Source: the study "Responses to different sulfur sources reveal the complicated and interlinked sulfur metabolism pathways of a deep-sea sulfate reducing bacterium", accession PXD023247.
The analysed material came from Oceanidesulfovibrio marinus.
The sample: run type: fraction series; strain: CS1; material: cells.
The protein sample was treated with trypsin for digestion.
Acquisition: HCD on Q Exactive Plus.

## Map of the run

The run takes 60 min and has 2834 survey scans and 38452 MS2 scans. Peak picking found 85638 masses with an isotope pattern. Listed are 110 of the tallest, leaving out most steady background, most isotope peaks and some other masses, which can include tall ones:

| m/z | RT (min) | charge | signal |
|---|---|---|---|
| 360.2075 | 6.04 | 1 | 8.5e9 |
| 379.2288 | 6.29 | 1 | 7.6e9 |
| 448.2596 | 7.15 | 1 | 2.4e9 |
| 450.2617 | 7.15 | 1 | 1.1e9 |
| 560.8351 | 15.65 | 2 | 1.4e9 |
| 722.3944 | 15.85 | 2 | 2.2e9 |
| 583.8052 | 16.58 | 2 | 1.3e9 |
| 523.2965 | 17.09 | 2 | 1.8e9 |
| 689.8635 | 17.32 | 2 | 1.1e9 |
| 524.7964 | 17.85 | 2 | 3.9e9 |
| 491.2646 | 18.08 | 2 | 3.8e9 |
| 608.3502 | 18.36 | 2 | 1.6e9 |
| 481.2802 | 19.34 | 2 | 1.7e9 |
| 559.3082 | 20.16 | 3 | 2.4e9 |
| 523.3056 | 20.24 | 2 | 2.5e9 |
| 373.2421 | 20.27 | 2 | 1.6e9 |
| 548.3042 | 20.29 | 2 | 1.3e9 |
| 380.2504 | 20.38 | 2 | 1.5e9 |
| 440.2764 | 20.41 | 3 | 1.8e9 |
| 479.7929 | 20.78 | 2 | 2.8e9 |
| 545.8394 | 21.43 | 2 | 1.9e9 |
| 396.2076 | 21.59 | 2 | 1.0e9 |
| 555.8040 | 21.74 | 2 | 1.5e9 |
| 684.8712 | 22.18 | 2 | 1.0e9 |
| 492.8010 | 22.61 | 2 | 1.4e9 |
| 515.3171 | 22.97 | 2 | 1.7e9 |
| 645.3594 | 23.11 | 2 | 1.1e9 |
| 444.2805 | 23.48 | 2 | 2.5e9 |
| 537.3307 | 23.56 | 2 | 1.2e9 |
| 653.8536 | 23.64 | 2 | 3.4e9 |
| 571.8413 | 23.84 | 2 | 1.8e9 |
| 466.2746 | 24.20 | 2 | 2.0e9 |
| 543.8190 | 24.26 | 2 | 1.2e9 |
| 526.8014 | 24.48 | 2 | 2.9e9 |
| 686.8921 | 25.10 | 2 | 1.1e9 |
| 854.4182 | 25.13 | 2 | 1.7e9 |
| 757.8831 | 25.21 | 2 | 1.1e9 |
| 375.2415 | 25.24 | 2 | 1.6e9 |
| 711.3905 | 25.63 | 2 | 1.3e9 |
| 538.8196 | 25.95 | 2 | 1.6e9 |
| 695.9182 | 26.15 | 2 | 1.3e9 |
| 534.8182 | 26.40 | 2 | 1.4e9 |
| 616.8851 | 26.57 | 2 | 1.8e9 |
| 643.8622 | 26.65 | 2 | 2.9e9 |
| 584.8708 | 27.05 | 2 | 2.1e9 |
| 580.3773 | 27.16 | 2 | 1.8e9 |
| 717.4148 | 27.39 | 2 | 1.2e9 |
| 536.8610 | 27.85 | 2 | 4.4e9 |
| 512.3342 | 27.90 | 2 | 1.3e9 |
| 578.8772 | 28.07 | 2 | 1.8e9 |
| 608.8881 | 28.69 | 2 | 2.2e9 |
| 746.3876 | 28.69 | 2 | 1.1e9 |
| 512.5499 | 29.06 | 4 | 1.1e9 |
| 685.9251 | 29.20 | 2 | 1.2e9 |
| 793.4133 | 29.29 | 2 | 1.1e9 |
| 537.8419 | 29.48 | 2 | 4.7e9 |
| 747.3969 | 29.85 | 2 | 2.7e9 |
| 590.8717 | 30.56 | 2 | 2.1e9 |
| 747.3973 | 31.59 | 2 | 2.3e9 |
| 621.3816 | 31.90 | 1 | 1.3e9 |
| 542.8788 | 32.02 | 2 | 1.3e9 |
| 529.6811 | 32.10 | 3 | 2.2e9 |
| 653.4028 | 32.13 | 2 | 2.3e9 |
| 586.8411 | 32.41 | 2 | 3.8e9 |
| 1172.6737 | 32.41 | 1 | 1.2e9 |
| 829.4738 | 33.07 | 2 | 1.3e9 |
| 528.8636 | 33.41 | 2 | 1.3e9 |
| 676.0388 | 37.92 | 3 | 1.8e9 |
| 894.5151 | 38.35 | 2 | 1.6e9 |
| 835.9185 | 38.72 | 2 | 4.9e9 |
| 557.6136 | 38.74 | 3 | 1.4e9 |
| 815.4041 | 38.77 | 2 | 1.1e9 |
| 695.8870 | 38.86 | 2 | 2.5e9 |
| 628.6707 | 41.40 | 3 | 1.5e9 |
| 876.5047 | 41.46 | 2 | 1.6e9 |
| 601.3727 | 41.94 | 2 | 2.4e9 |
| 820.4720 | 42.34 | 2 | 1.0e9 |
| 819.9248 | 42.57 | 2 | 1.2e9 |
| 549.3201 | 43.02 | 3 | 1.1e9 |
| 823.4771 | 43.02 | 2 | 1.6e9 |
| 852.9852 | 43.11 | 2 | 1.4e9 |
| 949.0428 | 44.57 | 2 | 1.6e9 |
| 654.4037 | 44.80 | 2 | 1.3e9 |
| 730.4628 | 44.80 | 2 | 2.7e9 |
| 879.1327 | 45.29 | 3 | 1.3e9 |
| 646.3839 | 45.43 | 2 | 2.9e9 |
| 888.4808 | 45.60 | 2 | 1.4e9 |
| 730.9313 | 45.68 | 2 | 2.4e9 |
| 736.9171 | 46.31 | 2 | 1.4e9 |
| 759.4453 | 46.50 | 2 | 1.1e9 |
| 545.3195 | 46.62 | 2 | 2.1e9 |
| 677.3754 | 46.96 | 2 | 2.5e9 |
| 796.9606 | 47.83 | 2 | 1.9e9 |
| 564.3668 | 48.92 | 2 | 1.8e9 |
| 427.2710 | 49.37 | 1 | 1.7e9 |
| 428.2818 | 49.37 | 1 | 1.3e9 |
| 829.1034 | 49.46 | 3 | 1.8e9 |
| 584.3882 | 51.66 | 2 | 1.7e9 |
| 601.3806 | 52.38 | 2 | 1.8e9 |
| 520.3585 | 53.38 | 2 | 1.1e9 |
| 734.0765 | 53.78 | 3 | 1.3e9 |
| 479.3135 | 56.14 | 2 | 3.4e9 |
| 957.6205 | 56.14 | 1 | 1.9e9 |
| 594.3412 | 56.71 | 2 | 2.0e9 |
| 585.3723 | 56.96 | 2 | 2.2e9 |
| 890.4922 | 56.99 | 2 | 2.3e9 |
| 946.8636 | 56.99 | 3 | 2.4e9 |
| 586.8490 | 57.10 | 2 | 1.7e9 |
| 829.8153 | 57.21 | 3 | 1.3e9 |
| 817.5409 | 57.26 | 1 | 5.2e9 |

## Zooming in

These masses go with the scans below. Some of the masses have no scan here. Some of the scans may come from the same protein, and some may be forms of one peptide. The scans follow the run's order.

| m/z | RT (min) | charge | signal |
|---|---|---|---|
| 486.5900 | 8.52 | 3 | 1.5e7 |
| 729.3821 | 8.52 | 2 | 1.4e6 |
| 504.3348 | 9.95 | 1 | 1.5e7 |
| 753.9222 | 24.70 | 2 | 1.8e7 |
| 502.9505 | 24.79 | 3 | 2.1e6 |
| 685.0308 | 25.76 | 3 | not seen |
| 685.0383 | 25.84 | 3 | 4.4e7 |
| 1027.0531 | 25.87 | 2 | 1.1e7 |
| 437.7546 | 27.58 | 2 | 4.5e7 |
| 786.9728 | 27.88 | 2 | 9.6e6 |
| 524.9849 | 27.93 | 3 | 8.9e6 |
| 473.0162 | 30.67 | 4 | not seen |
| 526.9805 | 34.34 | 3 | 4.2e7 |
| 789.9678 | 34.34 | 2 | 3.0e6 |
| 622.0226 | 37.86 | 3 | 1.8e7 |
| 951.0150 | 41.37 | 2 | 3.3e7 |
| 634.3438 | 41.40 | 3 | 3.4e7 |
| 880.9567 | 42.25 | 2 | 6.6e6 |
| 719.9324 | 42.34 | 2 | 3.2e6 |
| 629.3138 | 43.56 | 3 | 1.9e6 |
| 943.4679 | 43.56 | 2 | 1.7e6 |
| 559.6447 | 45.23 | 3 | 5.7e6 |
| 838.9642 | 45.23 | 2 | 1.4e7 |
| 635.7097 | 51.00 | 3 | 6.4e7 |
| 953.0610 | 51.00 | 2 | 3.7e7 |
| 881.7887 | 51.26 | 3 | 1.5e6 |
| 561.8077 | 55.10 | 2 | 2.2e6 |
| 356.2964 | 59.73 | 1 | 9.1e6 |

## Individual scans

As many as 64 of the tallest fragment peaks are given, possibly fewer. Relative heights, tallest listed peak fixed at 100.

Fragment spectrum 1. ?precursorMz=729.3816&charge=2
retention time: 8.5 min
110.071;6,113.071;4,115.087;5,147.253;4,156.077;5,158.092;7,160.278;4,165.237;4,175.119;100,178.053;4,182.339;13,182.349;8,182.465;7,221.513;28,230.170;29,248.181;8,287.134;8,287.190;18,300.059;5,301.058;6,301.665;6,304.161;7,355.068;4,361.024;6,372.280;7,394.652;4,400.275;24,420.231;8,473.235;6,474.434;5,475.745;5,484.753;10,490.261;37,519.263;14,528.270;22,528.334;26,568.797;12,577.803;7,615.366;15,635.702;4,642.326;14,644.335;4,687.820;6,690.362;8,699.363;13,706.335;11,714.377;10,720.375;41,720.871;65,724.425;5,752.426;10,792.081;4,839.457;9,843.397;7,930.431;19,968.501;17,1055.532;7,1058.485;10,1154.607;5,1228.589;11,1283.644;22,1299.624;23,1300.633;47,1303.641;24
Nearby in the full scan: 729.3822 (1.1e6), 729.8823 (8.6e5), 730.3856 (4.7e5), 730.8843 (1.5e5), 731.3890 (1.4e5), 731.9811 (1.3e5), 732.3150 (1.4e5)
Fragment assignments: imm(H) at 110.071; y1-NH3 at 158.092; y1 at 175.119; whole tag at 230.170; y2-NH3 at 287.134; b1 at 287.190; y2 at 304.161; a2 at 372.280; b2 at 400.275; b6²⁺ at 420.231; y4-NH3 at 473.235; b7-H2O²⁺ at 475.745; b7²⁺ at 484.753; y4 at 490.261; b8-H2O²⁺ at 519.263; b8²⁺ at 528.270; b3 at 528.334; b9-H2O²⁺ at 568.797; b9²⁺ at 577.803; b4 at 615.366; b10²⁺ at 642.326; y6 at 706.335; parent-H2O²⁺ at 720.375; parent-NH3²⁺ at 720.871; a5 at 724.425; b5 at 752.426; b6 at 839.457; y7 at 843.397; y8 at 930.431; b7 at 968.501; b8 at 1055.532; y9 at 1058.485; b9 at 1154.607; b10 at 1283.644
ID: [+229.1629]-GLQSHSESVER (secure)
Source protein: Selenocysteine-specific elongation factor (selB, A0A6P1ZIN4)

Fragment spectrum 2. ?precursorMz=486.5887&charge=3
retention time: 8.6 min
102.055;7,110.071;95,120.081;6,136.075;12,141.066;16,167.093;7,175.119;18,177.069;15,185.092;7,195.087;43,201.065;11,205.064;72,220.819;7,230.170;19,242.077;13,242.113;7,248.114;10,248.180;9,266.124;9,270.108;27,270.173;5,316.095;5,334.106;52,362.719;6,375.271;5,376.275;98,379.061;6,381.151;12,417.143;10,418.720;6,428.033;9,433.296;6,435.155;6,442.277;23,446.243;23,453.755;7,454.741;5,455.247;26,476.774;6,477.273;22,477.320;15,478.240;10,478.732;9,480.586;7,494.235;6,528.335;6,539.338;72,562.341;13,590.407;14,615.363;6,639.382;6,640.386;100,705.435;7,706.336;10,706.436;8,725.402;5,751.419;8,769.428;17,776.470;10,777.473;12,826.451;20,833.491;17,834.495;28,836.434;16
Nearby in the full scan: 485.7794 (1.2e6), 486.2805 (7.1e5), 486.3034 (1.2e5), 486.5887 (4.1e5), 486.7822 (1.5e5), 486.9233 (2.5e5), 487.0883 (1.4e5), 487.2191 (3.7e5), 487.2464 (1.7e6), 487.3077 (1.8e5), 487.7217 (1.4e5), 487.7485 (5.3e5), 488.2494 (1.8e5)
The same neutral mass as scan 1, at another charge and at about the same time. Shared peaks include scan 1's b3, b4, y1 and y6.
Fragment assignments: imm(E) at 102.055; imm(H) at 110.071; y1 at 175.119; whole tag at 230.170; parent-H2O³⁺ at 480.586; b3 at 528.335; b4 at 615.363; y6 at 706.336
ID: [+229.1629]-GLQSHSESVER (probable)
Source protein: Selenocysteine-specific elongation factor (selB, A0A6P1ZIN4)

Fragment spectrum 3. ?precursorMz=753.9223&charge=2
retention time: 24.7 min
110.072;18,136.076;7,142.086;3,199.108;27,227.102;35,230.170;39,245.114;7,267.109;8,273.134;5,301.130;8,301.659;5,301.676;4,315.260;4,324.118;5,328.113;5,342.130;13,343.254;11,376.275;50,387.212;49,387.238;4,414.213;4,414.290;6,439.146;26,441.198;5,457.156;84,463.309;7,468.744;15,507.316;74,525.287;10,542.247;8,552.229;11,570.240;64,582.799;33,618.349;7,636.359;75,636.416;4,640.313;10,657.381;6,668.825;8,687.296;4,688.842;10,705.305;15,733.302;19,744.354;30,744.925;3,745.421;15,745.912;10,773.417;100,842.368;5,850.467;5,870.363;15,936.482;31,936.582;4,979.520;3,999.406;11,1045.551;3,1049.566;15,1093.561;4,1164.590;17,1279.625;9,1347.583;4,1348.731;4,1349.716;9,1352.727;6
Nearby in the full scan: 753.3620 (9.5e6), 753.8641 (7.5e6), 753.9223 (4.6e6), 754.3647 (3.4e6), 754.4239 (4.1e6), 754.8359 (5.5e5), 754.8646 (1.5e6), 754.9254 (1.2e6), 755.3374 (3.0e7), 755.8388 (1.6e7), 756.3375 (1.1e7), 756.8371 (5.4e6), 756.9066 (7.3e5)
Fragment assignments: whole tag at 230.170; a1 at 315.260; b1 at 343.254; y1 at 376.275; b2 at 414.290; y2 at 463.309; y8²⁺ at 582.799; b4 at 657.381; parent-H2O²⁺ at 744.925; parent-NH3²⁺ at 745.421; y5 at 850.467; y6 at 979.520; y7 at 1093.561; y8 at 1164.590
ID: [+229.1629]-LANEC[+57.0215]NLSK[+229.1629] (probable)
Source protein: DUF2207 domain-containing protein (DQK91_17735, A0A6P1ZFX4)

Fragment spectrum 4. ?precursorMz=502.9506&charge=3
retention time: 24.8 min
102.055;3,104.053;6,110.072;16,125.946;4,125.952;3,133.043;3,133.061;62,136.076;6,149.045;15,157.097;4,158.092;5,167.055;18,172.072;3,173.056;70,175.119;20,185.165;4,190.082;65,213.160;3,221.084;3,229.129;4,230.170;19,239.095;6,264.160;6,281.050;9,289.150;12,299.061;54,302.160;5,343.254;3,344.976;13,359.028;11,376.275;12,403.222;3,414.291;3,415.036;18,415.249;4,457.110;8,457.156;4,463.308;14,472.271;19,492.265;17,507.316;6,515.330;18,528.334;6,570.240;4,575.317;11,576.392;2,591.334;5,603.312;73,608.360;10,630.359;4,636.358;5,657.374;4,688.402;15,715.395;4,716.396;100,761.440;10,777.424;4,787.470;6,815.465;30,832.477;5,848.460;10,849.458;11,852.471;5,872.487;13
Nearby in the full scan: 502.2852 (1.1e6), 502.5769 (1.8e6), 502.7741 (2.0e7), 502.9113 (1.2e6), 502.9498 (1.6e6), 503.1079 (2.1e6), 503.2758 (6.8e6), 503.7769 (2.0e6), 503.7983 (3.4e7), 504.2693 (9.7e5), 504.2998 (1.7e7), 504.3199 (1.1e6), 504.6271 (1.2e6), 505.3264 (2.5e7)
Same neutral mass as scan 3, at another charge and at about the same time. Shared peaks include that scan's b1, b2, b4, y1 and y2.
Fragment assignments: imm(E) at 102.055; imm(C(cam)) at 133.043; whole tag at 230.170; b1 at 343.254; y1 at 376.275; b2 at 414.291; y2 at 463.308; b3 at 528.334; y3 at 576.392; b4 at 657.374
ID: [+229.1629]-LANEC[+57.0215]NLSK[+229.1629] (probable)
Source protein: DUF2207 domain-containing protein (DQK91_17735, A0A6P1ZFX4)

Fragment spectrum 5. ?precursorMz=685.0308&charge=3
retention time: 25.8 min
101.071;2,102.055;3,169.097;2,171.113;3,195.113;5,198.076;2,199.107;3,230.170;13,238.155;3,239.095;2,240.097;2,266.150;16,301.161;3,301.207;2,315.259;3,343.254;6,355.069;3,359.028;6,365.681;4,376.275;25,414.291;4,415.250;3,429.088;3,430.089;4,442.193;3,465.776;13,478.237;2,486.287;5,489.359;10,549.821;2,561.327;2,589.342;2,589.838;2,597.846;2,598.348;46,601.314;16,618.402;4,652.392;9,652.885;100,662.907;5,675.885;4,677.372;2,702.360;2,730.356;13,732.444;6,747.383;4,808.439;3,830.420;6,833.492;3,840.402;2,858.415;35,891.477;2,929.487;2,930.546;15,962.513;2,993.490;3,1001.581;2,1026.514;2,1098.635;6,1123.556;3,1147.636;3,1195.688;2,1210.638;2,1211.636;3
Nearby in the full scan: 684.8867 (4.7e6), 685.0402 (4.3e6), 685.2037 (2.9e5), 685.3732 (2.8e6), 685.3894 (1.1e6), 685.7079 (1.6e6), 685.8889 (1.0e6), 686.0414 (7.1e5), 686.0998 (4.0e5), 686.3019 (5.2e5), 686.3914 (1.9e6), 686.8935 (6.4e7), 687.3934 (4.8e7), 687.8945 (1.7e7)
Fragment assignments: imm(Q) at 101.071; imm(E) at 102.055; PA internal at 169.097; PT-CO internal at 171.113; PP internal at 195.113; PT internal at 199.107; whole tag at 230.170; PPA internal at 266.150; b1 at 301.207; y1 at 376.275; b2 at 415.250; PTNE internal at 442.193; y6²⁺ at 465.776; b3 at 486.287; y2 at 489.359; y8²⁺ at 549.821; y9-H2O²⁺ at 589.342; y9-NH3²⁺ at 589.838; y9²⁺ at 598.348; b4 at 601.314; y3 at 618.402; a5 at 702.360; b5 at 730.356; y4 at 732.444; a6 at 830.420; y5 at 833.492; b6-H2O at 840.402; b6 at 858.415; y6 at 930.546; y7 at 1001.581; y8 at 1098.635; b9 at 1123.556; y9 at 1195.688
ID: [+229.1629]-ANADEQPPAPTNELK[+229.1629] (probable)
Source protein: Pyruvate kinase (pyk, A0A6P1ZLP8)

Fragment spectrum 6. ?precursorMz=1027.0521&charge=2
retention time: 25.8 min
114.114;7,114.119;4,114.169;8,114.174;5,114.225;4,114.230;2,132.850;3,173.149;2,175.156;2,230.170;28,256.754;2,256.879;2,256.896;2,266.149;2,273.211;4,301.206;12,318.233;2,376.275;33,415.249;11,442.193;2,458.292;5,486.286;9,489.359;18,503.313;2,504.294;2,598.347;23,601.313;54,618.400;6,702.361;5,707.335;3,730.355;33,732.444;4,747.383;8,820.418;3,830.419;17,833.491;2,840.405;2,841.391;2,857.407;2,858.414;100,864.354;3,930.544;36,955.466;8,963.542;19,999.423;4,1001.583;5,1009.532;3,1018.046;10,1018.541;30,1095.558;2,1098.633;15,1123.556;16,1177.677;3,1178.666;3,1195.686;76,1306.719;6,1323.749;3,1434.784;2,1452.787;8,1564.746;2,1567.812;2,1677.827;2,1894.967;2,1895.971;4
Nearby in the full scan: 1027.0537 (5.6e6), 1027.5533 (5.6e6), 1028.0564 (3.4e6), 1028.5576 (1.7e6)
Same neutral mass as scan 5, at another charge and at about the same time. The peaks in common include that scan's y3, y4, y5, y6, y7, y8, y9 and y9²⁺.
Fragment assignments: whole tag at 230.170; PPA internal at 266.149; a1 at 273.211; b1 at 301.206; y1 at 376.275; b2 at 415.249; PTNE internal at 442.193; a3 at 458.292; b3 at 486.286; y2 at 489.359; y9²⁺ at 598.347; b4 at 601.313; y3 at 618.400; a5 at 702.361; b5 at 730.355; y4 at 732.444; a6 at 830.419; y5 at 833.491; b6-H2O at 840.405; b6-NH3 at 841.391; b6 at 858.414; y6 at 930.544; b7 at 955.466; y7 at 1001.583; parent-H2O²⁺ at 1018.046; parent-NH3²⁺ at 1018.541; a9 at 1095.558; y8 at 1098.633; b9 at 1123.556; y9-H2O at 1177.677; y9-NH3 at 1178.666; y9 at 1195.686; y10-NH3 at 1306.719; y10 at 1323.749; y11-H2O at 1434.784; y11 at 1452.787; b13 at 1564.746; y12 at 1567.812; b14 at 1677.827
ID: [+229.1629]-ANADEQPPAPTNELK[+229.1629] (secure)
Source protein: Pyruvate kinase (pyk, A0A6P1ZLP8)

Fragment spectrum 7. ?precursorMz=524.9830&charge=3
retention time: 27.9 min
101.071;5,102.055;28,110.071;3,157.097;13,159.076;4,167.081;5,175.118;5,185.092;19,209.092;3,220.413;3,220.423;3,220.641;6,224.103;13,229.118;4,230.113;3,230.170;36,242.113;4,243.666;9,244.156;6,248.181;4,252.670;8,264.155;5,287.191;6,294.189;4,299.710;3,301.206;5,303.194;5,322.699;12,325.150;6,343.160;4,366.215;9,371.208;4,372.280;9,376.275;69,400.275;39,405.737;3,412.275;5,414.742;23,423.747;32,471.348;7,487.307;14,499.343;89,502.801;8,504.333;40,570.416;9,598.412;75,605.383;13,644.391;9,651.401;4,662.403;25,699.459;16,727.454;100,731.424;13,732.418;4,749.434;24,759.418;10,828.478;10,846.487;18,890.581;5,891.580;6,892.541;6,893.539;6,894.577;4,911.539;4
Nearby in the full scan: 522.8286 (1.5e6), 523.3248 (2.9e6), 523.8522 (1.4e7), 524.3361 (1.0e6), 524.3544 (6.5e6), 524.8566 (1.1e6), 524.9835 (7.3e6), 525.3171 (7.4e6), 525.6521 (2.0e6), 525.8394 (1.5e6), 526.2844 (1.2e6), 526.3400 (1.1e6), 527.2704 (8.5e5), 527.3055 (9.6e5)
Fragment assignments: imm(Q) at 101.071; imm(E) at 102.055; PS-CO internal at 157.097; GT internal at 159.076; PS-H2O internal at 167.081; PS internal at 185.092; PSG-H2O internal at 224.103; VE internal at 229.118; TQ internal at 230.113; whole tag at 230.170; PSG internal at 242.113; y2-NH3²⁺ at 244.156; y2²⁺ at 252.670; b1 at 287.191; y3-H2O²⁺ at 294.189; y3²⁺ at 303.194; y4-H2O²⁺ at 322.699; PSGT internal at 343.160; y5-H2O²⁺ at 366.215; a2 at 372.280; y1 at 376.275; b2 at 400.275; y6-H2O²⁺ at 414.742; y6²⁺ at 423.747; a3 at 471.348; y2-NH3 at 487.307; b3 at 499.343; y2 at 504.333; a4 at 570.416; b4 at 598.412; y3 at 605.383; y4-H2O at 644.391; y4 at 662.403; a5 at 699.459; b5 at 727.454; y5-H2O at 731.424; y5 at 749.434; y6-H2O at 828.478; y6 at 846.487; b7 at 911.539
ID: [+229.1629]-GIVVEPSGTQK[+229.1629] (secure)
Source protein: DUF2207 domain-containing protein (DQK91_17735, A0A6P1ZFX4)

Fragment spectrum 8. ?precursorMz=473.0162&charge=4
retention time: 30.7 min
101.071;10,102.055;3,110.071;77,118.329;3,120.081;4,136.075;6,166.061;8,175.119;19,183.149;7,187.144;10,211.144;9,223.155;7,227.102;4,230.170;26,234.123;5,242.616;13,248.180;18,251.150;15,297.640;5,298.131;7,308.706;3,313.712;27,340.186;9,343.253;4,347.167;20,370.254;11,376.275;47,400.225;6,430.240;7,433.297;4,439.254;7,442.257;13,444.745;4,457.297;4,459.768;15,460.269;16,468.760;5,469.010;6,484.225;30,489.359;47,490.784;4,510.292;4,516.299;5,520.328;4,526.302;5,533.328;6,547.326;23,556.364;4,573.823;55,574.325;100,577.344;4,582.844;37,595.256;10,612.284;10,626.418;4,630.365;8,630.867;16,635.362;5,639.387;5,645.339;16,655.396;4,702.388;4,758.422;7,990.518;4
Fragment assignments: imm(Q) at 101.071; imm(E) at 102.055; imm(H) at 110.071; y1 at 175.119; PL-CO internal at 183.149; PL internal at 211.144; y4²⁺ at 242.616; y5-H2O²⁺ at 297.640; y5-NH3²⁺ at 298.131; y3 at 347.167; b9²⁺ at 442.257; y17⁴⁺ at 444.745; parent-NH3⁴⁺ at 468.760; parent-NH3⁴⁺ 13C at 469.010; y4 at 484.225; b10²⁺ at 490.784; b11²⁺ at 547.326; b12-NH3²⁺ at 574.325; b12²⁺ at 582.844; y5-NH3 at 595.256; y5 at 612.284; b13-H2O²⁺ at 630.365; b13-NH3²⁺ at 630.867; b13²⁺ at 639.387
ID: LRIGEVAGSPLAIQHGDR (uncertain)
Source protein: Pyruvate kinase (pyk, A0A6P1ZLP8), if the peptide is right

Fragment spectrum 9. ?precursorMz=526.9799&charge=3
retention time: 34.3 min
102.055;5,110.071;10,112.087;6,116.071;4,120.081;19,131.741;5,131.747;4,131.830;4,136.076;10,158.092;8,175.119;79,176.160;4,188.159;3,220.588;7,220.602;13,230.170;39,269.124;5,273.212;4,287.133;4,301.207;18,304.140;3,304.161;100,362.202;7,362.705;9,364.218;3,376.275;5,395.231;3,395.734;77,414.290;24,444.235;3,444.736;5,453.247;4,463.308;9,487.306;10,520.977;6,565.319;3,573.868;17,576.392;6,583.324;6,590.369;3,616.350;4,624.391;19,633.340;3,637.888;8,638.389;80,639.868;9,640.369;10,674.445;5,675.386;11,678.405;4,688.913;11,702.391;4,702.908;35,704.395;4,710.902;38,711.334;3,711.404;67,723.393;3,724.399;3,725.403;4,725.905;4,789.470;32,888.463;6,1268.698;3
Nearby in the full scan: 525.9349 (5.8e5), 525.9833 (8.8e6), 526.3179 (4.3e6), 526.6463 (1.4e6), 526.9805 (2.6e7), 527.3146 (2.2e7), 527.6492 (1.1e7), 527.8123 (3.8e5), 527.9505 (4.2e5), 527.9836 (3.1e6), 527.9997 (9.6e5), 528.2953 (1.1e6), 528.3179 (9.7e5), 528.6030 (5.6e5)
Fragment assignments: imm(E) at 102.055; imm(R-NH3) at 112.087; imm(F) at 120.081; y1-NH3 at 158.092; y1 at 175.119; whole tag at 230.170; a1 at 273.212; y2-NH3 at 287.133; b1 at 301.207; y2 at 304.161; y4²⁺ at 395.734; b2 at 414.290; y5-NH3²⁺ at 444.736; y5²⁺ at 453.247; K[+229.1629]E internal at 487.306; parent-H2O³⁺ at 520.977; b6²⁺ at 573.868; y7²⁺ at 583.324; K[+229.1629]EE internal at 616.350; b7²⁺ at 638.389; y8²⁺ at 639.868; y8²⁺ 13C at 640.369; b4 at 674.445; b8²⁺ at 702.908; b5 at 789.470; y5-NH3 at 888.463
ID: [+229.1629]-ALLFDK[+229.1629]EER (secure)
Source protein: Selenocysteine-specific elongation factor (selB, A0A6P1ZIN4)

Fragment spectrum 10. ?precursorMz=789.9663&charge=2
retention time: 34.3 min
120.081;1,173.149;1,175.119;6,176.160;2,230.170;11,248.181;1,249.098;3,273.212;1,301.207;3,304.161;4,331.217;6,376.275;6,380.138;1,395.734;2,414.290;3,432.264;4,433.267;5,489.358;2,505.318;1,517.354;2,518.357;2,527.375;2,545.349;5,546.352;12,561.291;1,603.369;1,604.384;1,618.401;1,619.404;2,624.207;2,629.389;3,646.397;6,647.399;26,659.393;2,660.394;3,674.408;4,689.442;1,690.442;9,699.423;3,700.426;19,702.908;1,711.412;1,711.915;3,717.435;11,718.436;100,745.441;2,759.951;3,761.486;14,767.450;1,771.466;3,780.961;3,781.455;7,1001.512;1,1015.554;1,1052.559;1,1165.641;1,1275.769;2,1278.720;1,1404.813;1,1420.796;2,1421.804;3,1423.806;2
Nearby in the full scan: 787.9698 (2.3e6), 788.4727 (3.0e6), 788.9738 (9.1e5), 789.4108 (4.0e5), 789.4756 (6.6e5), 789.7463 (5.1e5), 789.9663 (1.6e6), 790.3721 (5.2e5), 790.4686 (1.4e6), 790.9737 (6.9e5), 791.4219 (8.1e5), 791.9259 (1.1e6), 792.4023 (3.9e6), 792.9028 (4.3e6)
Same neutral mass as scan 9, at another charge and at about the same time. The peaks in common include scan 9's b1, b2, b8²⁺, y1, y2 and y4²⁺.
Fragment assignments: imm(F) at 120.081; y1 at 175.119; whole tag at 230.170; a1 at 273.212; b1 at 301.207; y2 at 304.161; y4²⁺ at 395.734; b2 at 414.290; b3 at 527.375; b7-H2O²⁺ at 629.389; b8²⁺ at 702.908; b5-H2O at 771.466; parent-H2O²⁺ at 780.961; parent-NH3²⁺ at 781.455; y6 at 1052.559; y7 at 1165.641; b7 at 1275.769; y8 at 1278.720; b8 at 1404.813
ID: [+229.1629]-ALLFDK[+229.1629]EER (probable)
Source protein: Selenocysteine-specific elongation factor (selB, A0A6P1ZIN4)

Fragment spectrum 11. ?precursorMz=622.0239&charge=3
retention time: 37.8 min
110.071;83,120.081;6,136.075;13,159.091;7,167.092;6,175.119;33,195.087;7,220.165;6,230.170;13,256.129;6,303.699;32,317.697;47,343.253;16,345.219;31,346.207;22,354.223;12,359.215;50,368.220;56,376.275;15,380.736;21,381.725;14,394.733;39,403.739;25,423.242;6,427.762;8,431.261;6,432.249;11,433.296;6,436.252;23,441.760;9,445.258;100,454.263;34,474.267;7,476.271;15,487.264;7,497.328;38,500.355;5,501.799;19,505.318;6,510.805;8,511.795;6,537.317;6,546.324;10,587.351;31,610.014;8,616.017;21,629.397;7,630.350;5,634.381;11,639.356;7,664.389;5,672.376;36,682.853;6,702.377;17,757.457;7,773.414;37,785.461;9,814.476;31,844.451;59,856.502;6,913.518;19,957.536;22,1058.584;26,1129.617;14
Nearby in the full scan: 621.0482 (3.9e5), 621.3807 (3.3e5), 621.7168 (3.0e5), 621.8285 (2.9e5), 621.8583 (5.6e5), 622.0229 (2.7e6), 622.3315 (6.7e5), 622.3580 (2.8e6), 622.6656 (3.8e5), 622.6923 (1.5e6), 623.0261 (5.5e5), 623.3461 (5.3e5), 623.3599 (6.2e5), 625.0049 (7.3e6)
Fragment assignments: imm(H) at 110.071; GH-CO internal at 167.092; y1 at 175.119; GH internal at 195.087; whole tag at 230.170; b4²⁺ at 317.697; b1 at 343.253; b5-H2O²⁺ at 359.215; b5²⁺ at 368.220; b6-H2O²⁺ at 394.733; b6²⁺ at 403.739; b7-H2O²⁺ at 445.258; b7²⁺ at 454.263; y4 at 474.267; b3 at 497.328; b8-H2O²⁺ at 501.799; b8²⁺ at 510.805; b9-H2O²⁺ at 537.317; b9²⁺ at 546.324; y5 at 587.351; parent-H2O³⁺ at 616.017; b11-H2O²⁺ at 630.350; b4 at 634.381; b11²⁺ at 639.356; y6 at 702.377; y7 at 773.414; y8 at 844.451; y9 at 957.536; y10 at 1058.584; y11 at 1129.617
ID: [+229.1629]-LPGHTATLAADLEAVR (secure)
Source protein: Selenocysteine-specific elongation factor (selB, A0A6P1ZIN4)

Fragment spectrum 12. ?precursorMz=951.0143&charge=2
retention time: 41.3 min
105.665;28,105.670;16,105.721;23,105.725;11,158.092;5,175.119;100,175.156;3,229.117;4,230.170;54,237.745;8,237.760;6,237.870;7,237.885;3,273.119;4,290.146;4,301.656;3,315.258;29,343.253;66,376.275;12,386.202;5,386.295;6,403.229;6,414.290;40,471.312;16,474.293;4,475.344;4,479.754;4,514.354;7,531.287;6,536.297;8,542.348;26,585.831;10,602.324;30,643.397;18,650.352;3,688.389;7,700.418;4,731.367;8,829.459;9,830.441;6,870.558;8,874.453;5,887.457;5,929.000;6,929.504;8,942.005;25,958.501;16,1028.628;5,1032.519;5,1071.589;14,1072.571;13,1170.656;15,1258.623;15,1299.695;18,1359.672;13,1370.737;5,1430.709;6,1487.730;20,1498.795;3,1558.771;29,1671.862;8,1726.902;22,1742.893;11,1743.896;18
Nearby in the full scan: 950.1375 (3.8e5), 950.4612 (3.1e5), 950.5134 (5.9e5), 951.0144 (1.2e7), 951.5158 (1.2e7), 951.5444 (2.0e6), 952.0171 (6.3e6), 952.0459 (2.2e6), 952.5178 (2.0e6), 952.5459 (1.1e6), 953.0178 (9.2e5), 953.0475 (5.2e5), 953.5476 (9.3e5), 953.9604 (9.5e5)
Fragment assignments: y1-NH3 at 158.092; y1 at 175.119; VE internal at 229.117; whole tag at 230.170; y2-NH3 at 273.119; y2 at 290.146; a1 at 315.258; b1 at 343.253; y3-NH3 at 386.202; a2 at 386.295; y3 at 403.229; b2 at 414.290; b3 at 471.312; a4 at 514.354; y4 at 531.287; b4 at 542.348; y5 at 602.324; b5 at 643.397; b6 at 700.418; y6 at 731.367; b7 at 829.459; y7 at 830.441; parent-H2O²⁺ at 942.005; b8 at 958.501; b9 at 1071.589; y9 at 1072.571; b10 at 1170.656; y11 at 1258.623; b11 at 1299.695; y12 at 1359.672; b12 at 1370.737; y13 at 1430.709; y14 at 1487.730; b13 at 1498.795; y15 at 1558.771; b15 at 1726.902
ID: [+229.1629]-LAGATGEELVEAQLDR (secure)
Source protein: Selenocysteine-specific elongation factor (selB, A0A6P1ZIN4)
Another precursor seems to contribute: [+229.1629]-IMVDADGTPQGIVK[+229.1629], charge 2, m/z 951.54; its peaks: y1 at 376.275; b2 at 474.293; y2 at 475.344; b4 at 688.389; y6 at 870.558; b6 at 874.453; y8 at 1028.628; b8 at 1032.519

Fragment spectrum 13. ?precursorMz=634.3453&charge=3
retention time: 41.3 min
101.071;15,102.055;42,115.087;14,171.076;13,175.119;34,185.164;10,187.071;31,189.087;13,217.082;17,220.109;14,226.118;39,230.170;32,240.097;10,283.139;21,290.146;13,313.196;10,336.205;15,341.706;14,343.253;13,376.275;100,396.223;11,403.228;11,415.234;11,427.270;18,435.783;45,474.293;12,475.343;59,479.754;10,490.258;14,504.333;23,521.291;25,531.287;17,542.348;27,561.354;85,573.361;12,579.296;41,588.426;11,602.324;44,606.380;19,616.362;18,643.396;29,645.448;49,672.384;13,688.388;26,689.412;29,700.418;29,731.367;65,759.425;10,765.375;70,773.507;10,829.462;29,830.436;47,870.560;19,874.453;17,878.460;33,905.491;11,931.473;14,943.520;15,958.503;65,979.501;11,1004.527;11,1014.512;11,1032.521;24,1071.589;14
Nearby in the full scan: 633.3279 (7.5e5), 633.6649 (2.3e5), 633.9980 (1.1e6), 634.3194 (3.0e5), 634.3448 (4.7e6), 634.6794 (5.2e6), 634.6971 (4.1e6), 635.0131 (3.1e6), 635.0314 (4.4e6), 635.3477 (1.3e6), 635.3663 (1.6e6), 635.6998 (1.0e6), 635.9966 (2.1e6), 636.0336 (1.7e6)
The same neutral mass as scan 12, at another charge and at about the same time. The peaks in common include scan 12's b9, y1, y2, y3, y4, y5, y6 and y7.
Fragment assignments: imm(Q) at 101.071; imm(E) at 102.055; y1 at 175.119; whole tag at 230.170; y2 at 290.146; b1 at 343.253; y3 at 403.228; y4 at 531.287; b4 at 542.348; y5 at 602.324; b5 at 643.396; b6 at 700.418; y6 at 731.367; b7 at 829.462; y7 at 830.436; y8 at 943.520; b8 at 958.503; b9 at 1071.589
ID: [+229.1629]-LAGATGEELVEAQLDR (secure)
Source protein: Selenocysteine-specific elongation factor (selB, A0A6P1ZIN4)
Another precursor seems to contribute: [+229.1629]-IMVDADGTPQGIVK[+229.1629], charge 3, m/z 634.70; its peaks: y1 at 376.275; b2 at 474.293; y2 at 475.343; b3 at 573.361; y3 at 588.426; y4 at 645.448; b4 at 688.388; b5 at 759.425; y5 at 773.507; y6 at 870.560; b6 at 874.453; b7 at 931.473; b8 at 1032.521

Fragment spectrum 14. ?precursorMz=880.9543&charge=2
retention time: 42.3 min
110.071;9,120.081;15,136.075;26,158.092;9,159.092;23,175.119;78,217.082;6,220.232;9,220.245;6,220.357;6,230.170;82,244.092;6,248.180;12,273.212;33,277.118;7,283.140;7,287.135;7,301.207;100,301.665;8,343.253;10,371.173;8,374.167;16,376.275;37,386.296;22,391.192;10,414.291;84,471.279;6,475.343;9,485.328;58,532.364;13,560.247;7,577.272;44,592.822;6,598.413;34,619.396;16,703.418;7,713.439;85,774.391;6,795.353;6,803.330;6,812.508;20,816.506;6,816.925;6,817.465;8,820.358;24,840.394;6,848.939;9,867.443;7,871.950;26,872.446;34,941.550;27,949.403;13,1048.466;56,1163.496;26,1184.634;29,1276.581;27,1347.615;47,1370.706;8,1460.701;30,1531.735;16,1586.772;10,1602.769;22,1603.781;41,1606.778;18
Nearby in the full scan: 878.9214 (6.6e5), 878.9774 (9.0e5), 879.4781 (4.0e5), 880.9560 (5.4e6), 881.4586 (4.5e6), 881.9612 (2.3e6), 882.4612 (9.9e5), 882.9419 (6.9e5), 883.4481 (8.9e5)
Fragment assignments: y1-NH3 at 158.092; imm(W) at 159.092; y1 at 175.119; SE internal at 217.082; whole tag at 230.170; EN internal at 244.092; a1 at 273.212; y2-NH3 at 287.135; b1 at 301.207; y3-NH3 at 374.167; a2 at 386.296; y3 at 391.192; b2 at 414.291; b3 at 485.328; y4-NH3 at 560.247; y4 at 577.272; b4 at 598.413; b5 at 713.439; y6-NH3 at 803.330; b6 at 812.508; y6 at 820.358; parent-H2O²⁺ at 871.950; parent-NH3²⁺ at 872.446; b7 at 941.550; y7 at 949.403; y8 at 1048.466; y9 at 1163.496; b9 at 1184.634; y10 at 1276.581; y11 at 1347.615; b10 at 1370.706; y12 at 1460.701
ID: [+229.1629]-AIALDVENEWSER (secure)
Source protein: DUF2207 domain-containing protein (DQK91_17735, A0A6P1ZFX4)

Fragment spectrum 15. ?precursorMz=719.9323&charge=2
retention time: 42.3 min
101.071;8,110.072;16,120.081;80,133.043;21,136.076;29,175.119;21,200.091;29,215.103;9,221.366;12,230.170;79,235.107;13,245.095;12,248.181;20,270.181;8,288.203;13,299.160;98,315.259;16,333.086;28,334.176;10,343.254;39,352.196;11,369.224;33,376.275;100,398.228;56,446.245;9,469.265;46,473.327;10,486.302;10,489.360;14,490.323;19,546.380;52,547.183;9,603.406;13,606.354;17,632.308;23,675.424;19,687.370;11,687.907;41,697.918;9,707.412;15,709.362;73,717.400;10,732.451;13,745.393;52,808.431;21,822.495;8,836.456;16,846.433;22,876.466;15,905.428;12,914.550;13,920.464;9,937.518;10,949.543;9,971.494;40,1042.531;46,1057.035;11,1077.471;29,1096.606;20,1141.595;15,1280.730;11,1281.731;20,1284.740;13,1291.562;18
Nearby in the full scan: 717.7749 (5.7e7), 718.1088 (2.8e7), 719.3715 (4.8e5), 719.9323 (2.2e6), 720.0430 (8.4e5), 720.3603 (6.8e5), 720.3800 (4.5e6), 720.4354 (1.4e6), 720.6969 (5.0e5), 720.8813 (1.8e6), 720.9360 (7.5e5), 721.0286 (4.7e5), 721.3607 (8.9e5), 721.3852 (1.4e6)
Fragment assignments: imm(F) at 120.081; whole tag at 230.170; a1 at 315.259; b1 at 343.254; y1 at 376.275; b2 at 490.323; b3 at 603.406; y4 at 707.412; b4 at 732.451; y5 at 836.456; y6 at 949.543; y7 at 1096.606
ID: [+229.1629]-LFLETTEK[+229.1629] (secure)
Source protein: DUF2207 domain-containing protein (DQK91_17735, A0A6P1ZFX4)

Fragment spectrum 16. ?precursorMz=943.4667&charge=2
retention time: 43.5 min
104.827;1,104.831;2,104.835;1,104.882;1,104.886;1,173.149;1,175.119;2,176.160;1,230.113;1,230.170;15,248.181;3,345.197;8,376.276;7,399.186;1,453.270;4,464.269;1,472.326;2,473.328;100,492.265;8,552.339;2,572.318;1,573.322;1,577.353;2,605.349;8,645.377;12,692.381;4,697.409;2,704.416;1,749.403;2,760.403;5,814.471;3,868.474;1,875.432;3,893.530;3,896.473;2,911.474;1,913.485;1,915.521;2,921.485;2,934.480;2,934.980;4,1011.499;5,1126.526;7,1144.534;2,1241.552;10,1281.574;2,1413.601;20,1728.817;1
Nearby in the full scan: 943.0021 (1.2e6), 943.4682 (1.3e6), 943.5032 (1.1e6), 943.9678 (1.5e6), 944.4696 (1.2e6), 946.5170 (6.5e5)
Fragment assignments: whole tag at 230.170; b1 at 345.197; y1 at 376.276; a2 at 464.269; y2 at 473.328; b2 at 492.265; a3 at 577.353; b3 at 605.349; y4 at 645.377; b4 at 692.381; b5 at 749.403; y5 at 760.403; a6 at 868.474; y6 at 875.432; b6 at 896.473; b7 at 1011.499; b8 at 1126.526; b9 at 1241.552; y10 at 1281.574; b11 at 1413.601
ID: [+229.1629]-DFLSGFDDN[+0.9840]GDPK[+229.1629] (secure)
Source protein: DUF2207 domain-containing protein (DQK91_17735, A0A6P1ZFX4)

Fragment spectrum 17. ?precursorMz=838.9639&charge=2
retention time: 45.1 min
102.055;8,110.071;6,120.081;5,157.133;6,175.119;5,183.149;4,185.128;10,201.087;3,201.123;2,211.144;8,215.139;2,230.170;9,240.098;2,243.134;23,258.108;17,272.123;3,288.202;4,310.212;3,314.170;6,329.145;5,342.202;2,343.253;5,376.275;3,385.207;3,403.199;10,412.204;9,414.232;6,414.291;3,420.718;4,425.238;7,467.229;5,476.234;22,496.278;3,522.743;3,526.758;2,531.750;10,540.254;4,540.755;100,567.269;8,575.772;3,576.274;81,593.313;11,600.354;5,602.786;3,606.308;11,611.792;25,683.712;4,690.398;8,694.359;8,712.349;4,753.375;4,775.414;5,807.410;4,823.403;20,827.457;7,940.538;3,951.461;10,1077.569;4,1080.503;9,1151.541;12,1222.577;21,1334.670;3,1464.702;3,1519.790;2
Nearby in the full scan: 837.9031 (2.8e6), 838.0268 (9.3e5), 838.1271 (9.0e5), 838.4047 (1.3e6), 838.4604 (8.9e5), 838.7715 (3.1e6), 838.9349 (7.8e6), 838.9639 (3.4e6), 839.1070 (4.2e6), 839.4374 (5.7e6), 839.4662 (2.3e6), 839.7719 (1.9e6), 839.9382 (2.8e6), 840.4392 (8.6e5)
Fragment assignments: imm(E) at 102.055; imm(F) at 120.081; y1 at 175.119; whole tag at 230.170; y2 at 288.202; b1 at 343.253; b2 at 414.291; b4 at 600.354; y10 at 1077.569; y13 at 1334.670
ID: [+229.1629]-LAADALFAGSNEIR (probable)
Source protein: DUF2207 domain-containing protein (DQK91_17735, A0A6P1ZFX4)

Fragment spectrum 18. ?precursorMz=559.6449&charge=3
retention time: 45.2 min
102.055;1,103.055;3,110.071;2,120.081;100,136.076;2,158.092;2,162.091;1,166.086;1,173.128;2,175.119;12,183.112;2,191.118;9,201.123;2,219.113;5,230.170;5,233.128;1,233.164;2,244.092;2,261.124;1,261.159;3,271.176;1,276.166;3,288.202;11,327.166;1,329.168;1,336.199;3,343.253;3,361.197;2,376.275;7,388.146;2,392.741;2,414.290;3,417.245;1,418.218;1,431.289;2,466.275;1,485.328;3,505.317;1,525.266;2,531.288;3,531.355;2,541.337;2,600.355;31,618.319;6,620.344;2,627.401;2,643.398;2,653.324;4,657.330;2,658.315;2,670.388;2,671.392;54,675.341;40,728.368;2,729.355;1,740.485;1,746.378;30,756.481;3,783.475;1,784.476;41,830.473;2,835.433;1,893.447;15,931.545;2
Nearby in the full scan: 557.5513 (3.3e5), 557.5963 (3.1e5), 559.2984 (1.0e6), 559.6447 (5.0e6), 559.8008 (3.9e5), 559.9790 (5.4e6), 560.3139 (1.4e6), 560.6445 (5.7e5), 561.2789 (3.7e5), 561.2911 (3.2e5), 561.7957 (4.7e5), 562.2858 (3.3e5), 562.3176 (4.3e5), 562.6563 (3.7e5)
The same neutral mass as scan 17, in a different charge state and at about the same time. The peaks in common include scan 17's b1, b2, b4, y1 and y2.
Fragment assignments: imm(E) at 102.055; imm(F) at 120.081; y1-NH3 at 158.092; y1 at 175.119; FA-CO internal at 191.118; FA internal at 219.113; whole tag at 230.170; LF-CO internal at 233.164; NE internal at 244.092; LF internal at 261.159; y2-NH3 at 271.176; y2 at 288.202; y6-H2O²⁺ at 329.168; b1 at 343.253; GSNE internal at 388.146; b2 at 414.290; y3 at 417.245; b3 at 485.328; y4 at 531.288; b4 at 600.355; y5 at 618.319; a5 at 643.398; y6-H2O at 657.330; y6-NH3 at 658.315; b5 at 671.392; y6 at 675.341; y7-H2O at 728.368; y7-NH3 at 729.355; y7 at 746.378; a6 at 756.481; b6 at 784.476; y8 at 893.447; b7 at 931.545
ID: [+229.1629]-LAADALFAGSNEIR (secure)
Source protein: DUF2207 domain-containing protein (DQK91_17735, A0A6P1ZFX4)

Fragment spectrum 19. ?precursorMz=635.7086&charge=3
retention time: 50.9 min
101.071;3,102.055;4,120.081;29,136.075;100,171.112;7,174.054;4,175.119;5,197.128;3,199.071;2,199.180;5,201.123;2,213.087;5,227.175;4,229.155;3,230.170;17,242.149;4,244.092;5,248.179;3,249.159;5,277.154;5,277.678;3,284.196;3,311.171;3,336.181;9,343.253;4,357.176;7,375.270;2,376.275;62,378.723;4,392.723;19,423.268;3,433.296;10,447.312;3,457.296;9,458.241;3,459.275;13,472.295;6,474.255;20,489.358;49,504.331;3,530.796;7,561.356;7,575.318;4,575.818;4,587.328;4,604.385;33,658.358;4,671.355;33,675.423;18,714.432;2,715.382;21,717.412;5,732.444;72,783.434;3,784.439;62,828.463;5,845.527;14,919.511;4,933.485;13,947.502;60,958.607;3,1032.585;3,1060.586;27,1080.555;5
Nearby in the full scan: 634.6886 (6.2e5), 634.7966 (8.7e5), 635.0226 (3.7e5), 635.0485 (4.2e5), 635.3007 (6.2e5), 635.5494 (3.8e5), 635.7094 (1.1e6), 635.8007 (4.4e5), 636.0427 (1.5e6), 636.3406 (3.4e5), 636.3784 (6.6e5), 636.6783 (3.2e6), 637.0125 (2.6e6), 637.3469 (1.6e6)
Fragment assignments: imm(Q) at 101.071; imm(Y) at 136.075; LG internal at 171.112; LL-CO internal at 199.180; PD internal at 213.087; LL internal at 227.175; whole tag at 230.170; LGA internal at 242.149; GAD internal at 244.092; IY-CO internal at 249.159; IY internal at 277.154; LLG internal at 284.196; LGAD internal at 357.176; y1 at 376.275; y6²⁺ at 423.268; b2 at 459.275; y2 at 489.358; y3 at 604.385; b4 at 671.355; y4 at 675.423; y5-H2O at 714.432; y5 at 732.444; b5 at 784.439; y6 at 845.527; a6 at 919.511; b6 at 947.502; y7 at 958.607; a7 at 1032.585; b7 at 1060.586
ID: [+229.1629]-TQPDIYLLGADLK[+229.1629] (secure)
Source protein: Translocation protein TolB (DQK91_09460, A0A6P1ZGY7)
Another precursor seems to contribute: [+229.1629]-NIPYSEFLGALNQGR, charge 3, m/z 636.68; its peaks: y1 at 175.119; b2 at 457.296; y5 at 587.328; y6 at 658.358; y7 at 715.382; b4 at 717.412; y8 at 828.463; b6 at 933.485; b7 at 1080.555

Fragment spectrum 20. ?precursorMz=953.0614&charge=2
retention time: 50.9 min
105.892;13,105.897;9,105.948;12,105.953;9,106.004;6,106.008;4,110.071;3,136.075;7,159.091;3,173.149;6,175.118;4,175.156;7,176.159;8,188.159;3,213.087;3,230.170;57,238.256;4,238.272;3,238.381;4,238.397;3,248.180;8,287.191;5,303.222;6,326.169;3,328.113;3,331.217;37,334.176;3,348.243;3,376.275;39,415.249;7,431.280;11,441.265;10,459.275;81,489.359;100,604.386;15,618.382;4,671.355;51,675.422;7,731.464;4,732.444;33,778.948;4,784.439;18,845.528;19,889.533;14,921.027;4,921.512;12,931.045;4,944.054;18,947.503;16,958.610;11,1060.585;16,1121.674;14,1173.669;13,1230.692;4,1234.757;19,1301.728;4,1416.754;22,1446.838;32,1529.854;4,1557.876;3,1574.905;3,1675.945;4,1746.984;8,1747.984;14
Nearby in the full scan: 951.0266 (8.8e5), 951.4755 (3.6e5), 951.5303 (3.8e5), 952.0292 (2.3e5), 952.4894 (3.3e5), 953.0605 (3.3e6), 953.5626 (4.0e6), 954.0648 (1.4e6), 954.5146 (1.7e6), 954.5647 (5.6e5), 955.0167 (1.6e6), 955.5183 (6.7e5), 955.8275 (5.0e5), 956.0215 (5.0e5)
The same neutral mass as scan 19, at another charge and at about the same time. The peaks in common include that scan's b7, y1, y2, y3, y4, y5, y6 and y7.
Fragment assignments: imm(Y) at 136.075; PD internal at 213.087; whole tag at 230.170; a1 at 303.222; PDI internal at 326.169; b1 at 331.217; y1 at 376.275; a2 at 431.280; b2-H2O at 441.265; b2 at 459.275; y2 at 489.359; y3 at 604.386; b4 at 671.355; y4 at 675.422; y5 at 732.444; y12-H2O²⁺ at 778.948; b5 at 784.439; y6 at 845.528; parent-H2O²⁺ at 944.054; b6 at 947.503; y7 at 958.610; b7 at 1060.585; y8 at 1121.674; b8 at 1173.669; b9 at 1230.692; y9 at 1234.757; b10 at 1301.728; b11 at 1416.754; y11 at 1446.838; y12-NH3 at 1557.876; y12 at 1574.905
ID: [+229.1629]-TQPDIYLLGADLK[+229.1629] (secure)
Source protein: Translocation protein TolB (DQK91_09460, A0A6P1ZGY7)

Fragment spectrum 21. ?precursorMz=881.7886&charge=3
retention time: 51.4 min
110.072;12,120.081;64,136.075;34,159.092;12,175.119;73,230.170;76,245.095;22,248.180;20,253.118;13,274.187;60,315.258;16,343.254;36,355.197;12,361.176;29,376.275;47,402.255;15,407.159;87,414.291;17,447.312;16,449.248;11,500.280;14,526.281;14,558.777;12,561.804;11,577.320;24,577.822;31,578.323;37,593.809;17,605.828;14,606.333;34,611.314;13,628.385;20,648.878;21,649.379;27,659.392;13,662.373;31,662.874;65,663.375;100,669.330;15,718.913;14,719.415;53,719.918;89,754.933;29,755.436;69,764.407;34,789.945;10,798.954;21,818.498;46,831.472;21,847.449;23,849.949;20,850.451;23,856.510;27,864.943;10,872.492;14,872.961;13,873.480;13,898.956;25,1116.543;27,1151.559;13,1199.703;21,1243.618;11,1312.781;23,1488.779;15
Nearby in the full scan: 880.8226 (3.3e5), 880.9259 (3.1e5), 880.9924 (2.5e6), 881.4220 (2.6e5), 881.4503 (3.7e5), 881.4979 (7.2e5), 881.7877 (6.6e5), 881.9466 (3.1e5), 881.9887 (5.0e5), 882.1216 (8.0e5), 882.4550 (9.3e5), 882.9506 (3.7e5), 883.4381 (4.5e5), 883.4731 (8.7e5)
Fragment assignments: imm(F) at 120.081; imm(Y) at 136.075; y1 at 175.119; whole tag at 230.170; y2 at 274.187; a1 at 315.258; b1 at 343.254; y10²⁺ at 558.777; b7²⁺ at 593.809; b10²⁺ at 764.407; y7 at 847.449; y15²⁺ at 864.943; b13²⁺ at 898.956; y10 at 1116.543
ID: [+229.1629]-LYFFDRDVLEPGDTALC[+57.0215]QVR (favoured)
Source protein: Selenocysteine-specific elongation factor (selB, A0A6P1ZIN4), if the peptide is right

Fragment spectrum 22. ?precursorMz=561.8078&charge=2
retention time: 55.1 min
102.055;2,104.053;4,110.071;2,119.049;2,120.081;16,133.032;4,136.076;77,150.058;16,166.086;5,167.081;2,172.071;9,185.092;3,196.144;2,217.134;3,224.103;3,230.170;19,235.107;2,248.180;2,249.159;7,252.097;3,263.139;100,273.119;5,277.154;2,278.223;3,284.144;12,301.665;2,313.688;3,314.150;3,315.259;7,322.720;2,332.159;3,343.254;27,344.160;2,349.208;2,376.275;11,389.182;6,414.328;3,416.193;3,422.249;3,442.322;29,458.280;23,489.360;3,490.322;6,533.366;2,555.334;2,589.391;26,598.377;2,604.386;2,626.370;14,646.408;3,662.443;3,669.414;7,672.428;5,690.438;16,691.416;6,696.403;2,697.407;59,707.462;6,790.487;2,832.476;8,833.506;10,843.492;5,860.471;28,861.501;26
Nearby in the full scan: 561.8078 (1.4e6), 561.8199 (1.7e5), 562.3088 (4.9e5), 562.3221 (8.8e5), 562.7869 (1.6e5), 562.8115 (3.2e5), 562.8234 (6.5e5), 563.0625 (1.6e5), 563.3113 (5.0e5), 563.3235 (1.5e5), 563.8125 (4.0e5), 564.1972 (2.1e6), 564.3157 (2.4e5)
Fragment assignments: imm(M) at 104.053; imm(Y) at 136.076; y1 at 150.058; whole tag at 230.170; AY internal at 235.107; YL-CO internal at 249.159; y2 at 263.139; YL internal at 277.154; a1 at 315.259; b1 at 343.254; b2 at 458.280; b3 at 555.334; a4 at 598.377; b4 at 626.370; a5 at 669.414; b5 at 697.407; a6 at 832.476; b6 at 860.471
ID: [+229.1629]-IDPAAYLM (probable)
Source protein: HD-GYP domain-containing protein (E8L03_18360, A0ABX6NJK4)

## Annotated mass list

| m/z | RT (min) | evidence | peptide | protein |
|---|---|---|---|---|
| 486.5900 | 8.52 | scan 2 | [+229.1629]-GLQSHSESVER | selB |
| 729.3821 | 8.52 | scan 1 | [+229.1629]-GLQSHSESVER | selB |
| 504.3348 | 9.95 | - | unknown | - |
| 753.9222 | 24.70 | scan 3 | [+229.1629]-LANEC[+57.0215]NLSK[+229.1629] | DUF2207 domain-containing protein (A0A6P1ZFX4) |
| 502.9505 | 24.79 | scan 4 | [+229.1629]-LANEC[+57.0215]NLSK[+229.1629] | DUF2207 domain-containing protein (A0A6P1ZFX4) |
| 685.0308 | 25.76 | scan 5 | [+229.1629]-ANADEQPPAPTNELK[+229.1629] | pyk |
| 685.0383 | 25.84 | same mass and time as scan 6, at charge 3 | [+229.1629]-ANADEQPPAPTNELK[+229.1629] | pyk |
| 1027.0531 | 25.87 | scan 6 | [+229.1629]-ANADEQPPAPTNELK[+229.1629] | pyk |
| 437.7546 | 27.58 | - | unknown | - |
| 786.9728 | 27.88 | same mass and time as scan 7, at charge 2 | [+229.1629]-GIVVEPSGTQK[+229.1629] | DUF2207 domain-containing protein (A0A6P1ZFX4) |
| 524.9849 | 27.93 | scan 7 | [+229.1629]-GIVVEPSGTQK[+229.1629] | DUF2207 domain-containing protein (A0A6P1ZFX4) |
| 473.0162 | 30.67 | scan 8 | LRIGEVAGSPLAIQHGDR (uncertain) | pyk, if the peptide is right |
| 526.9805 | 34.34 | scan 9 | [+229.1629]-ALLFDK[+229.1629]EER | selB |
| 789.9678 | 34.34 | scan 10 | [+229.1629]-ALLFDK[+229.1629]EER | selB |
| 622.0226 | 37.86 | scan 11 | [+229.1629]-LPGHTATLAADLEAVR | selB |
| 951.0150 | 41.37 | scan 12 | [+229.1629]-LAGATGEELVEAQLDR | selB |
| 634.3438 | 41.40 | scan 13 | [+229.1629]-LAGATGEELVEAQLDR | selB |
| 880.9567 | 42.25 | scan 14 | [+229.1629]-AIALDVENEWSER | DUF2207 domain-containing protein (A0A6P1ZFX4) |
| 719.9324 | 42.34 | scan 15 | [+229.1629]-LFLETTEK[+229.1629] | DUF2207 domain-containing protein (A0A6P1ZFX4) |
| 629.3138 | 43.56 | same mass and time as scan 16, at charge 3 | [+229.1629]-DFLSGFDDN[+0.9840]GDPK[+229.1629] | DUF2207 domain-containing protein (A0A6P1ZFX4) |
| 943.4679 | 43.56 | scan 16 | [+229.1629]-DFLSGFDDN[+0.9840]GDPK[+229.1629] | DUF2207 domain-containing protein (A0A6P1ZFX4) |
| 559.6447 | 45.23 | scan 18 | [+229.1629]-LAADALFAGSNEIR | DUF2207 domain-containing protein (A0A6P1ZFX4) |
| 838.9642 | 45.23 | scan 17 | [+229.1629]-LAADALFAGSNEIR | DUF2207 domain-containing protein (A0A6P1ZFX4) |
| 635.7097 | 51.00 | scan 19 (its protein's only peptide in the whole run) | [+229.1629]-TQPDIYLLGADLK[+229.1629] | Translocation protein TolB (A0A6P1ZGY7) (rests on one peptide) |
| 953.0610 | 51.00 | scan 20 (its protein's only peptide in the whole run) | [+229.1629]-TQPDIYLLGADLK[+229.1629] | Translocation protein TolB (A0A6P1ZGY7) (rests on one peptide) |
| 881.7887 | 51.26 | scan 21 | [+229.1629]-LYFFDRDVLEPGDTALC[+57.0215]QVR (uncertain) | selB, if the peptide is right |
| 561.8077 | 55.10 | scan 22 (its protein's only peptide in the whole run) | [+229.1629]-IDPAAYLM | HD-GYP domain-containing protein (A0ABX6NJK4) (rests on one peptide) |
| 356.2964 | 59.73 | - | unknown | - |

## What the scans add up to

- Scans 1, 2, 9, 10, 11, 12 and 13: 4 peptides of Selenocysteine-specific elongation factor (selB, A0A6P1ZIN4). These scans cover residues 229-239, 378-393, 428-436 and 508-523 of its 639 residues. Scan 21 may belong here too.
- Scans 3, 4, 7, 14, 15, 16, 17 and 18: 6 peptides of DUF2207 domain-containing protein (DQK91_17735, A0A6P1ZFX4). These scans cover residues 200-212, 234-244, 348-356, 360-373, 532-539 and 562-574 of its 647 residues.